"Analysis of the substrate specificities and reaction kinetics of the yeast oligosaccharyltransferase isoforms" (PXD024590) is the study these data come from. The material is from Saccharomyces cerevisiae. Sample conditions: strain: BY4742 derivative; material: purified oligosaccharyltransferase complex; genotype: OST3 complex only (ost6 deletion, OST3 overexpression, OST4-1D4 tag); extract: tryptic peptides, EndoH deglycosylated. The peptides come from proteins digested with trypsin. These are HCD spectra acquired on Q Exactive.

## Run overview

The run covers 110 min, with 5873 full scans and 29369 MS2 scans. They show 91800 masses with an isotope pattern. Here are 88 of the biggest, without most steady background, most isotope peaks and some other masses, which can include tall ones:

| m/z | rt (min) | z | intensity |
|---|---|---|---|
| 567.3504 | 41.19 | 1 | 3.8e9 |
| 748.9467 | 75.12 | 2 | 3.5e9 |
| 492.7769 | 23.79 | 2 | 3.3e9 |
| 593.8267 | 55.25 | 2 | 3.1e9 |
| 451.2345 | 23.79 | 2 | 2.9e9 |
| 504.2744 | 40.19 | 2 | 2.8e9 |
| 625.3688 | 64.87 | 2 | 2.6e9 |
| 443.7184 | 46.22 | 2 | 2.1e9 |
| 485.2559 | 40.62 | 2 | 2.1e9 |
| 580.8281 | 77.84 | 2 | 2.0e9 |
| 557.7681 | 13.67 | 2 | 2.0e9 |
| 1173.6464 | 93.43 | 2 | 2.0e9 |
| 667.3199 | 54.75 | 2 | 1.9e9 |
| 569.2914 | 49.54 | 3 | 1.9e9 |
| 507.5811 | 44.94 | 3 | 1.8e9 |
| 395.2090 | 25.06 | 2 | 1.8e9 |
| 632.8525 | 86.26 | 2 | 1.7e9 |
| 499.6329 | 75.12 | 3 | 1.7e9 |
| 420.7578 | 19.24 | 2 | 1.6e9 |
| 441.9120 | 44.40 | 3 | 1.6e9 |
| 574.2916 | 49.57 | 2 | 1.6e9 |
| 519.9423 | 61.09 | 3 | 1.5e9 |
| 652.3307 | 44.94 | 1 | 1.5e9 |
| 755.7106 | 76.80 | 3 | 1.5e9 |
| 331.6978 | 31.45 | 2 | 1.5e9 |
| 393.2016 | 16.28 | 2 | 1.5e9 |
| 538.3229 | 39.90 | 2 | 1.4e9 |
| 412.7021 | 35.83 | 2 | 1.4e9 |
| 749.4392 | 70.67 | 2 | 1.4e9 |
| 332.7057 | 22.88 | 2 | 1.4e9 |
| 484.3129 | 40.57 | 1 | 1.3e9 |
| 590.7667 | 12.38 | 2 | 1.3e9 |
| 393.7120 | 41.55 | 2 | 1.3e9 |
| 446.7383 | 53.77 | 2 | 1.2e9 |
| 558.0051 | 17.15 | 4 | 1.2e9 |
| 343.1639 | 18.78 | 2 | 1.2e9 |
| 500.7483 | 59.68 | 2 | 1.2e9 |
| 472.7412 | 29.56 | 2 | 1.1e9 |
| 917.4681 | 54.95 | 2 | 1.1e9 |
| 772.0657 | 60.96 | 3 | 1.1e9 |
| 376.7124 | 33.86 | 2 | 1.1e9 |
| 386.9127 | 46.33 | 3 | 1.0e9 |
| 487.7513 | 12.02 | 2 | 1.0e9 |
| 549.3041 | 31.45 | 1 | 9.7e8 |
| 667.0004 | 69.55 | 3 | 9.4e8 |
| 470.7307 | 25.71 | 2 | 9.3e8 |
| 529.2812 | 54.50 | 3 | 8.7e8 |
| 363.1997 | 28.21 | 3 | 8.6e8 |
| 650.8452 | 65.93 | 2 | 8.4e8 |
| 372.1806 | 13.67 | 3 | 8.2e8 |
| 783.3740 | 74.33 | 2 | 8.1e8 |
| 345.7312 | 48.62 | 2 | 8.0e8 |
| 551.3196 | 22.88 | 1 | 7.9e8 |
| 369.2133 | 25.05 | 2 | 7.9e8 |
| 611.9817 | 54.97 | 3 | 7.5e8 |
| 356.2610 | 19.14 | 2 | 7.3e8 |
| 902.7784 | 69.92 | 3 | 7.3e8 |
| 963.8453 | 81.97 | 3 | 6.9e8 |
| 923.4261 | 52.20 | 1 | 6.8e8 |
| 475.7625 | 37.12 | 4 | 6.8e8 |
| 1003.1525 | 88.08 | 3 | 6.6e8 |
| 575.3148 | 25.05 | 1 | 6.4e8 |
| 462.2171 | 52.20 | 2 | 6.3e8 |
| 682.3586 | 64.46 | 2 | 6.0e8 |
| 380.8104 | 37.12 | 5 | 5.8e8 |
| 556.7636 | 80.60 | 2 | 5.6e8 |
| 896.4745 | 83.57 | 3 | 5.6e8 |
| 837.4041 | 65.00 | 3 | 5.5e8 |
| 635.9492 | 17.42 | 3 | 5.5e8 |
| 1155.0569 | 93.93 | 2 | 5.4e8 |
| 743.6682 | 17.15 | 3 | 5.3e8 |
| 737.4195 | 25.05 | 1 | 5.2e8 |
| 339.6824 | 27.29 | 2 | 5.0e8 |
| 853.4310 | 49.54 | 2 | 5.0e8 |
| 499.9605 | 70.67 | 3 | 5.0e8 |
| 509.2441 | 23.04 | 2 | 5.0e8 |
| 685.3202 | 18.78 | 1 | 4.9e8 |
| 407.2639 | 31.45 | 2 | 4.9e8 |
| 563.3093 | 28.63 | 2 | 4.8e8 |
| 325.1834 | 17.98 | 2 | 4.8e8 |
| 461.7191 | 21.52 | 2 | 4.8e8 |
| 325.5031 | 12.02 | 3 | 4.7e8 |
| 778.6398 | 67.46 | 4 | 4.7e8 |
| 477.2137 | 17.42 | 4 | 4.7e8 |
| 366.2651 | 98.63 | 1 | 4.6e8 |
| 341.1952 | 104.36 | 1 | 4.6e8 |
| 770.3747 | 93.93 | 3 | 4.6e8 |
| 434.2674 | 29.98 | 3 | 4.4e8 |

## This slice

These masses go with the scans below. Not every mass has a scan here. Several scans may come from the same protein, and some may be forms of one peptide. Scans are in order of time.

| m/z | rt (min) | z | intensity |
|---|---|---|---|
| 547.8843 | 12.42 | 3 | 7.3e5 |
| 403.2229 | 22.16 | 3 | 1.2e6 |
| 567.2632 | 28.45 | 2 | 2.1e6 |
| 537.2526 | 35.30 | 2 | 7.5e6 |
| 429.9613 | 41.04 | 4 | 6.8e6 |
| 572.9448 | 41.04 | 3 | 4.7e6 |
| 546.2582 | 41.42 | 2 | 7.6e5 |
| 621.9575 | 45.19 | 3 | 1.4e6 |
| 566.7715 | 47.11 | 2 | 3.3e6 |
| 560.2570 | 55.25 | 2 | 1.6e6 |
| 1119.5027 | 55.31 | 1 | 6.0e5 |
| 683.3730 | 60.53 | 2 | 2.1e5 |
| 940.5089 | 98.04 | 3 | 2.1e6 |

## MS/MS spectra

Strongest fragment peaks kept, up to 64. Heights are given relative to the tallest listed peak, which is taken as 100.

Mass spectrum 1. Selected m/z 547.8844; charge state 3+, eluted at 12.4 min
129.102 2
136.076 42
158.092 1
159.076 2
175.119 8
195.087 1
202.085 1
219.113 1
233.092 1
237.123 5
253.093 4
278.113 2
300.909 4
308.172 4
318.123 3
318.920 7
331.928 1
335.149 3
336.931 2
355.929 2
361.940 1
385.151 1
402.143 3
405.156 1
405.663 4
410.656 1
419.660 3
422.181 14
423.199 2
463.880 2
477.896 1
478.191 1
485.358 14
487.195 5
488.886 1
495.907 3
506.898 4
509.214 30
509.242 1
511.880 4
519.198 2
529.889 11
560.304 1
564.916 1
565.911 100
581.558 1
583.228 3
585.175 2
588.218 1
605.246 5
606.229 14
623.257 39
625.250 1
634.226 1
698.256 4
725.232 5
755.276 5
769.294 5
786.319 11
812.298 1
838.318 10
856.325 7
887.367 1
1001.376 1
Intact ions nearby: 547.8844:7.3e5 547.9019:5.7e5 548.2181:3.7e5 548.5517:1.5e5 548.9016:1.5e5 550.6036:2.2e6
Assigned peaks: Y immonium = 136.076; y5 = 623.257; y4 = 509.214; y3 = 422.181; y5-NH3 = 606.229; y6 = 786.319; b8-H2O = 838.318; y1 = 175.119; b8 = 856.325; b7 = 755.276; y6-NH3 = 769.294; y5-H2O = 605.246; b3 = 308.172; HD internal = 253.093; b6 = 698.256; y2-NH3 = 318.123; b5 = 583.228; b8-H2O^2 = 419.660; y2 = 335.149; YN internal = 278.113; GT internal = 159.076; b4 = 423.199; y3-NH3 = 405.156; GH internal = 195.087; y1-NH3 = 158.092; b9-H2O = 1001.376; y6-NH3^2 = 385.151; y7 = 887.367
ID: LGHDC(+57.02)DGTYNSSC(+57.02)R - high

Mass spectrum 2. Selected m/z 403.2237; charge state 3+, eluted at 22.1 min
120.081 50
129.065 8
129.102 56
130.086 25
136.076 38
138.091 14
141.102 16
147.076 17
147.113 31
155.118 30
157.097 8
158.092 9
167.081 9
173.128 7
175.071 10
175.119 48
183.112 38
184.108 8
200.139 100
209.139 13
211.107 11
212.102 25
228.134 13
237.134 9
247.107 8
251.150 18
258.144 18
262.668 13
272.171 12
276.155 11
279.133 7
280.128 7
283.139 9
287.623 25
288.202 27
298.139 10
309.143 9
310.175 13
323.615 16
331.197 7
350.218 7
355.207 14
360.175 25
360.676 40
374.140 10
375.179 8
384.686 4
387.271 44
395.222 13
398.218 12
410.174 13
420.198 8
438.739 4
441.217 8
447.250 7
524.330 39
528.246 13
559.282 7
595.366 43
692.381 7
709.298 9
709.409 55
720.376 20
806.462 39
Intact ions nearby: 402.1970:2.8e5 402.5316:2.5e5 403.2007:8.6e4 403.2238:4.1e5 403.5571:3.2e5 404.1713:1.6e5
Assigned peaks: a2 = 200.139; y6 = 709.409; y1 = 175.119; y3 = 387.271; y5 = 595.366; y7 = 806.462; y4 = 524.330; y2 = 288.202; y6^2 = 355.207; b2 = 228.134; y7-NH3^2 = 395.222; y4^2 = 262.668; b2-NH3 = 211.107; b3-NH3 = 298.139; PNA internal = 283.139; y1-NH3 = 158.092; PNAH internal = 420.198; y6-NH3 = 692.381; y8^2 = 447.250; HVI internal = 350.218; y8-NH3^2 = 438.739
ID: NLSSPNAHVIR - high

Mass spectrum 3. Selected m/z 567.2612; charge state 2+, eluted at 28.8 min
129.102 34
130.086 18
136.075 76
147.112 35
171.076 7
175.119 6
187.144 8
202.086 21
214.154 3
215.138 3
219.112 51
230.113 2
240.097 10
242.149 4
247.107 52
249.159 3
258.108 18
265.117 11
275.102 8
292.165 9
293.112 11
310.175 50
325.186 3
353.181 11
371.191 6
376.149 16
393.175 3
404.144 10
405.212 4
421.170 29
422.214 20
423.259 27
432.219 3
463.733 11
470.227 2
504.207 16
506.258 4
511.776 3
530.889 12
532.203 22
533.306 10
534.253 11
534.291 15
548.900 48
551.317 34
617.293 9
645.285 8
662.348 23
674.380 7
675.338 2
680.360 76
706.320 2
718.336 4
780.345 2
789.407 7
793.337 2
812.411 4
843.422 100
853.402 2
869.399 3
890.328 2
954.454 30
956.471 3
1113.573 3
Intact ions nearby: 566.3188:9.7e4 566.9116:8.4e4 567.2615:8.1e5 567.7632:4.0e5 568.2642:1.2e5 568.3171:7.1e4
Assigned peaks: y6 = 843.422; y5 = 680.360; Y immonium = 136.075; TY-H2O internal = 247.107; y2 = 310.175; y1 = 147.112; y1-H2O = 129.102; y4 = 551.317; YEQ internal = 421.170; y3 = 423.259; y5-H2O = 662.348; y6^2 = 422.214; y1-NH3 = 130.086; EQ internal = 258.108; y4-NH3 = 534.291; EQL-H2O internal = 353.181; YEQL internal = 534.253; YE internal = 293.112; TY internal = 265.117; y7-H2O^2 = 463.733; y4-H2O = 533.306; EQ-H2O internal = 240.097; y2-H2O = 292.165; YE-H2O internal = 275.102; EQL internal = 371.191; QLY internal = 405.212; QL internal = 242.149; QL-CO internal = 214.154; EQ-CO internal = 230.113
ID: (+42.01)-M(+15.99)TYEQLYK - high

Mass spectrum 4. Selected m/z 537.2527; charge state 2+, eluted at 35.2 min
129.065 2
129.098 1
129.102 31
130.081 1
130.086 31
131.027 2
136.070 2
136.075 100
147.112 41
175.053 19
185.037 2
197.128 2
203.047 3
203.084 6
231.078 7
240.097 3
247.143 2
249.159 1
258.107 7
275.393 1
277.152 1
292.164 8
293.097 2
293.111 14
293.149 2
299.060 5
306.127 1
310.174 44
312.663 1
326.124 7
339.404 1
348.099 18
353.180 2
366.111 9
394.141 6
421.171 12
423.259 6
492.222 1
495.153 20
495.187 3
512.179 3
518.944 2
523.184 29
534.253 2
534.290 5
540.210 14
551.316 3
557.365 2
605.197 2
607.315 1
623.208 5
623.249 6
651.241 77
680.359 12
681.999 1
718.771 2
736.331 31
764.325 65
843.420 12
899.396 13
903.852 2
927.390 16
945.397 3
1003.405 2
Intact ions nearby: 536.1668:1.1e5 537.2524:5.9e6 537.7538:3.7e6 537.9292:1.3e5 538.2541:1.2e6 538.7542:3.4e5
Relative to scan 3, the neutral mass is about 60.02 Da lighter. Recurring here: that scan's y1, y2, y3, y4, y5 and y6.
Assigned peaks: Y immonium = 136.075; b5 = 651.241; b6 = 764.325; y2 = 310.174; y1 = 147.112; y1-NH3 = 130.086; a6 = 736.331; y1-H2O = 129.102; b4 = 523.184; b7 = 927.390; YE internal = 293.111; a7 = 899.396; y6 = 843.420; YEQ internal = 421.171; y5 = 680.359; y2-H2O = 292.164; b2 = 231.078; EQ internal = 258.107; a5 = 623.249; b3 = 394.141; y3 = 423.259; a2 = 203.084; y4-NH3 = 534.290; y4 = 551.316; a4 = 495.187; EQ-H2O internal = 240.097; y2-NH3 = 293.149; YEQL internal = 534.253; LY-CO internal = 249.159; LY internal = 277.152
ID: M(+15.99)T(-18.01)YEQLYK - fairly high

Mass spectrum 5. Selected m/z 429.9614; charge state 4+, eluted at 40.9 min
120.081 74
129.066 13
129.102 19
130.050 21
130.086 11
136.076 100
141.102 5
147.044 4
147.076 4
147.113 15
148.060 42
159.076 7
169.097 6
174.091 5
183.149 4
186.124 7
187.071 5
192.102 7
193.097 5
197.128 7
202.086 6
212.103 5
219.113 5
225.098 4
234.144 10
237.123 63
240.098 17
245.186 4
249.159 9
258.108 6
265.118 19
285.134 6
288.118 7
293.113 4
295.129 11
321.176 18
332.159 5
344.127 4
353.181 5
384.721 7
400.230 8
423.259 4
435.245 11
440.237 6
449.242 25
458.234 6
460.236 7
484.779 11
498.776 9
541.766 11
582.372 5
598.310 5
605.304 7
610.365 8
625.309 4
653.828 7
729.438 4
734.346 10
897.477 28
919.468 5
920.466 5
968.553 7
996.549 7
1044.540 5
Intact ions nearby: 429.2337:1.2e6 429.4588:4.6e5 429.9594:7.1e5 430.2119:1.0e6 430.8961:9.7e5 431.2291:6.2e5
Assigned peaks: Y immonium = 136.076; F immonium = 120.081; a2 = 237.123; y1-H2O = 129.102; b2 = 265.118; y3 = 321.176; EQ-H2O internal = 240.098; y1 = 147.113; y1-NH3 = 130.086; y8^2 = 541.766; y6 = 734.346; y2 = 234.144; y7^2 = 460.236; y5 = 605.304; y10-NH3^2 = 653.828; y4 = 458.234; EQ internal = 258.108; FH internal = 285.134; y7 13C = 920.466; y9^2 = 598.310; y7 = 919.468; HS internal = 225.098; YE internal = 293.113
ID: TYEQLYK(+57.02)EFHSSK - medium

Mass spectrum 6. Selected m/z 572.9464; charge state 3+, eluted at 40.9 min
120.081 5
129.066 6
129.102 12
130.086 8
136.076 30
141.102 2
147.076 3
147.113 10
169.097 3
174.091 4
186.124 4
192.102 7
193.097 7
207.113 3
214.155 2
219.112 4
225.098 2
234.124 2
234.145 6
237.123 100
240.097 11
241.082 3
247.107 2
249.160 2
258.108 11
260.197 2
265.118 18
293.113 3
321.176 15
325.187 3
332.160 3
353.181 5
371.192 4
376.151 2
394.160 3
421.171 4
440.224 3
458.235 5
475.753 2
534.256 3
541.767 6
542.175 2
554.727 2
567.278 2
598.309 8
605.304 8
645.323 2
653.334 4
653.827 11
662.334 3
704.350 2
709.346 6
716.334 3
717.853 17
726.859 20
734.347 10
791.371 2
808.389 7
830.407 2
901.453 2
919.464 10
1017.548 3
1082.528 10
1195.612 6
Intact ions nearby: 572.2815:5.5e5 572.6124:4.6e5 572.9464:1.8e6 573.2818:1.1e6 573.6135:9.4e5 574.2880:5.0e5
Assigned peaks: a2 = 237.123; Y immonium = 136.076; y11^2 = 726.859; b2 = 265.118; y11-H2O^2 = 717.853; y3 = 321.176; y1-H2O = 129.102; EQ internal = 258.108; y10-NH3^2 = 653.827; EQ-H2O internal = 240.097; y7 = 919.464; y6 = 734.347; y1 = 147.113; y8 = 1082.528; y5 = 605.304; y9^2 = 598.309; y1-NH3 = 130.086; y12^2 = 808.389; y2 = 234.145; y9 = 1195.612; y8^2 = 541.767; y4 = 458.235; EQL-H2O internal = 353.181; F immonium = 120.081; EQL internal = 371.192; y10-H2O^2 = 653.334; YEQ internal = 421.171; YEQL internal = 534.256; YE internal = 293.113; y10^2 = 662.334; y4-H2O = 440.224; y6-H2O = 716.334; b3 = 394.160; HS internal = 225.098; y7-H2O = 901.453; b2-H2O = 247.107; b3-H2O = 376.151
ID: TYEQLYK(+57.02)EFHSSK - medium

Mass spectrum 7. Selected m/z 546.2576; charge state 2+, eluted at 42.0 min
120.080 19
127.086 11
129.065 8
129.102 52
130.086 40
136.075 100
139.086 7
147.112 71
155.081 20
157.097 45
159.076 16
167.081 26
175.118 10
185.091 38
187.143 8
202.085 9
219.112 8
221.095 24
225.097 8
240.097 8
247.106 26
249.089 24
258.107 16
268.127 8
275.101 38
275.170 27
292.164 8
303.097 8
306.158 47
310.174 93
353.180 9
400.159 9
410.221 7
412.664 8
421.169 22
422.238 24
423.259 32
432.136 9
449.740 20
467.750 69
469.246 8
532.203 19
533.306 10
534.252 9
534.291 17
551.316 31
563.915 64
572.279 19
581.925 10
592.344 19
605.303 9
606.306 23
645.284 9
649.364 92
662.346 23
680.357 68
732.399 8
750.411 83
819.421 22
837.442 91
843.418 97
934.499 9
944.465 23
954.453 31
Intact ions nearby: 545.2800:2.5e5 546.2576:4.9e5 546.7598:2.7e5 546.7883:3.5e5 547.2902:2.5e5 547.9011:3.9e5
Compared with scan 4, the neutral mass is about 18.01 Da heavier. The peaks in common include scan 4's y1, y2, y3, y4, y5 and y6. Shifted by that mass: that scan's b2 to 249.089.
Assigned peaks: Y immonium = 136.075; y6 = 843.418; y2 = 310.174; y1 = 147.112; y5 = 680.357; y1-H2O = 129.102; y1-NH3 = 130.086; b2-CH4SO = 185.091; y3 = 423.259; y4 = 551.316; b2 = 249.089; a2 = 221.095; y7 = 944.465; y5-H2O = 662.346; YEQ internal = 421.169; y4-NH3 = 534.291; y4-H2O = 533.306; YEQL internal = 534.252; y2-H2O = 292.164
ID: M(+15.99)TYEQLYK - high

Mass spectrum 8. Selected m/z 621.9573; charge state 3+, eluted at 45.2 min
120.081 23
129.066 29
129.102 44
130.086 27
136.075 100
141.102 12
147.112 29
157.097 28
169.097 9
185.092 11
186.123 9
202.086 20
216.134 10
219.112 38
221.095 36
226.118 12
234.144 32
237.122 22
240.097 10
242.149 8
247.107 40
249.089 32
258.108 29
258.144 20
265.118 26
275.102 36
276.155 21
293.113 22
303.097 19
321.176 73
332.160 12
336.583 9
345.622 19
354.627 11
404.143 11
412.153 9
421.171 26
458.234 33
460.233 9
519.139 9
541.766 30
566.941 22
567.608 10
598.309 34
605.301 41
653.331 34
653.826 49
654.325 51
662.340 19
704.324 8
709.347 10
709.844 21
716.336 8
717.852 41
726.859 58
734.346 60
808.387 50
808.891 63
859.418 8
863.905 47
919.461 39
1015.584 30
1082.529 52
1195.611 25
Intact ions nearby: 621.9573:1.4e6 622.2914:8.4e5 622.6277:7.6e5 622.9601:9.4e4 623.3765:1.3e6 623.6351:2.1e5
Relative to scan 7, the neutral mass is about 772.35 Da heavier. Recurring here: scan 7's b2 and y1. Shifted by that mass: that scan's y2 to 1082.529 (y8 here), y3 to 1195.611 (y9 here).
Assigned peaks: Y immonium = 136.075; y3 = 321.176; y12^2 13C = 808.891; y6 = 734.346; y11^2 = 726.859; y8 = 1082.529; y10-NH3^2 13C = 654.325; y12^2 = 808.387; y10-NH3^2 = 653.826; y1-H2O = 129.102; y11-H2O^2 = 717.852; y5 = 605.301; TY-H2O internal = 247.107; y7 = 919.461; YE-H2O internal = 275.102; a2 = 221.095; y10-H2O^2 = 653.331; y9^2 = 598.309; y4 = 458.234; b2 = 249.089; y2 = 234.144; y8^2 = 541.766; y1 = 147.112; EQ internal = 258.108; y1-NH3 = 130.086; YEQ internal = 421.171; TY internal = 265.118; y9 = 1195.611; F immonium = 120.081; TY-CO internal = 237.122; YE internal = 293.113; y10^2 = 662.340; b2-CH4SO = 185.092; y2-H2O = 216.134; EQ-H2O internal = 240.097; b3 = 412.153; y7^2 = 460.233; QL internal = 242.149; y6-H2O = 716.336
ID: M(+15.99)TYEQLYK(+57.02)EFHSSK - fairly high

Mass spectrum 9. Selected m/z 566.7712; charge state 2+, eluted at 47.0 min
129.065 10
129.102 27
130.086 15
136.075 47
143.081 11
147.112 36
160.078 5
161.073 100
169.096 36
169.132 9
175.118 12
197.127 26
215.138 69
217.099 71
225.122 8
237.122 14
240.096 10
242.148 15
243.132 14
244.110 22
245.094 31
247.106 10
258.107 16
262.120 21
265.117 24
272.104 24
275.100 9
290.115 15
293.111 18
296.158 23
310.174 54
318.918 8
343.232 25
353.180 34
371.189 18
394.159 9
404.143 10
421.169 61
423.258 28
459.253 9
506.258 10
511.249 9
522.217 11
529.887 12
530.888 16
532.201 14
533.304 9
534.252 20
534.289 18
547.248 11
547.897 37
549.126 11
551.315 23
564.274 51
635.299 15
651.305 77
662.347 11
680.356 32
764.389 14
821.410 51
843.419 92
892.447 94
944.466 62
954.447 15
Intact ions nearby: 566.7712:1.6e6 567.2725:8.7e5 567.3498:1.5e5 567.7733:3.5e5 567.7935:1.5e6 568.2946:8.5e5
Against scan 7, this peptide measures about 41.03 Da heavier. Recurring here: that scan's y1, y2, y3, y4, y5, y6 and y7. Shifted by that mass: scan 7's b2 to 290.115.
Assigned peaks: a1 = 161.073; y6 = 843.419; y7 = 944.466; YEQ internal = 421.169; y2 = 310.174; Y immonium = 136.075; y1 = 147.112; EQL-H2O internal = 353.180; y5 = 680.356; y3 = 423.258; y1-H2O = 129.102; b2-H2O = 272.104; y4 = 551.315; a2 = 262.120; YEQL internal = 534.252; y4-NH3 = 534.289; EQL internal = 371.189; y1-NH3 = 130.086; b2 = 290.115; TYEQ internal = 522.217; y5-H2O = 662.347; y4-H2O = 533.304; TYE internal = 394.159
ID: (+57.02)-MTYEQLYK - medium / M(+57.02)TYEQLYK - very low
Positional isomers that this scan does not fully resolve.

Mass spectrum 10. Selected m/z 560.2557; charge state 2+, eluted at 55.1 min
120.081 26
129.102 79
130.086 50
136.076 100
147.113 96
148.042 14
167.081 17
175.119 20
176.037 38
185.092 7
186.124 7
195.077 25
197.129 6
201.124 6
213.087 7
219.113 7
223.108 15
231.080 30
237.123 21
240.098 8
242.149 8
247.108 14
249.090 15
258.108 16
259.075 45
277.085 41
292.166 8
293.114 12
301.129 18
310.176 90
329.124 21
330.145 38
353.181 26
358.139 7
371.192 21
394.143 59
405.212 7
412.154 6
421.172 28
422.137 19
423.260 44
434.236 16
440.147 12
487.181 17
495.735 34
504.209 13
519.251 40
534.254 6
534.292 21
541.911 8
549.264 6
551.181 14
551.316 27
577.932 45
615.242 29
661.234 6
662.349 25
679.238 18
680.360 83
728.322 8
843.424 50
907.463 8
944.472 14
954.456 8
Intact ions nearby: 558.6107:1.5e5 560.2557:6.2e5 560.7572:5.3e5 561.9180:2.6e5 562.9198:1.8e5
Compared with scan 7, this peptide measures about 28.00 Da heavier. Shared peaks include that scan's y1, y2, y3, y4, y5, y6 and y7. Moved by the same mass: scan 7's b2 to 277.085.
Assigned peaks: Y immonium = 136.076; y1 = 147.113; y2 = 310.176; y5 = 680.360; y1-H2O = 129.102; y6 = 843.424; y1-NH3 = 130.086; b2-H2O = 259.075; y3 = 423.260; b2 = 277.085; b1 = 176.037; YEQ internal = 421.172; y4 = 551.316; EQL-H2O internal = 353.181; y5-H2O = 662.349; EQL internal = 371.192; y4-NH3 = 534.292; b3-H2O = 422.137; b5-H2O = 679.238; EQ internal = 258.108; a2 = 249.090; b4-H2O = 551.181; a1 = 148.042; y7 = 944.472; YE internal = 293.114; b3 = 440.147; QL internal = 242.149; y2-H2O = 292.166; EQ-H2O internal = 240.098; QLY internal = 405.212; b2-CH4SO = 213.087; YEQL internal = 534.254; a3 = 412.154
ID: (+27.99)-M(+15.99)TYEQLYK - fairly high

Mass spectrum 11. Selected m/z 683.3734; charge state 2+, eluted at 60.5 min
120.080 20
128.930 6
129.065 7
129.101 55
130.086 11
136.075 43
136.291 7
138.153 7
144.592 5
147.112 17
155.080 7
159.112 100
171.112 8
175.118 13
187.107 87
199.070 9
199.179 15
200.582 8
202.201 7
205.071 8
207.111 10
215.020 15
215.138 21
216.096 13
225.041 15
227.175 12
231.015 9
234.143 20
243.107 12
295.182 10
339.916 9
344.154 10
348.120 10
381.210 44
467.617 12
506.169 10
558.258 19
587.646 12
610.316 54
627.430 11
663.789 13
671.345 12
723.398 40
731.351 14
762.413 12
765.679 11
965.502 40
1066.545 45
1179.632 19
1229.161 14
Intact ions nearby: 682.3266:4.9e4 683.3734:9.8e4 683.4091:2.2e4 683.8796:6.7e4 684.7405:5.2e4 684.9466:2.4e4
Assigned peaks: a2 = 159.112; b2 = 187.107; y1-H2O = 129.101; y5 = 610.316; y9 = 1066.545; y3 = 381.210; y8 = 965.502; y6 = 723.398; LT internal = 215.138; y2 = 234.143; F immonium = 120.080; y10 = 1179.632; y1 = 147.112; TN internal = 216.096; NQ internal = 243.107; y1-NH3 = 130.086; TNQ internal = 344.154
ID: SVLTNQLTQFSK - high

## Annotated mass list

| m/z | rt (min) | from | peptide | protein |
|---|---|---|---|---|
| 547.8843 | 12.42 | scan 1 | LGHDC(+57.02)DGTYNSSC(+57.02)R | ENA2 (or a close relative) |
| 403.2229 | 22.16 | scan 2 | NLSSPNAHVIR | ENA2 (or a close relative) |
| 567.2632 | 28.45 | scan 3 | (+42.01)-M(+15.99)TYEQLYK | OST5 |
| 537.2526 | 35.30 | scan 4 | M(+15.99)T(-18.01)YEQLYK | OST5 |
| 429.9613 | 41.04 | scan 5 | TYEQLYK(+57.02)EFHSSK (uncertain) | OST5, if the peptide is right |
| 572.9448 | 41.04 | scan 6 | TYEQLYK(+57.02)EFHSSK (uncertain) | OST5, if the peptide is right |
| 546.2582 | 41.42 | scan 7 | M(+15.99)TYEQLYK | OST5 |
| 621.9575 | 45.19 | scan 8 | M(+15.99)TYEQLYK(+57.02)EFHSSK | OST5 |
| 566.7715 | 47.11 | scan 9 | (+57.02)-MTYEQLYK (site uncertain) | OST5 |
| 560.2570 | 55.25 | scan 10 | (+27.99)-M(+15.99)TYEQLYK | OST5 |
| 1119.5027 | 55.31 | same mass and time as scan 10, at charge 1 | (+27.99)-M(+15.99)TYEQLYK | OST5 |
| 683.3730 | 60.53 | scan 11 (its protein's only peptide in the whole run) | SVLTNQLTQFSK | COS9 (rests on one peptide) |
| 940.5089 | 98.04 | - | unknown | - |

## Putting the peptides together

- Scans 1 and 2: 2 peptides of Sodium/potassium exporting P-type ATPase 2 (ENA2, Q01896). These scans cover residues 124-134 and 924-937 of its 1091 residues. Each could also come from a close relative.
- Scans 3, 4, 7, 8, 9 and 10: 2 peptides of Dolichyl-diphosphooligosaccharide--protein glycosyltransferase subunit OST5 (OST5, Q92316). These scans cover residues 1-14 of its 86 residues. Scans 5 and 6 may belong here too.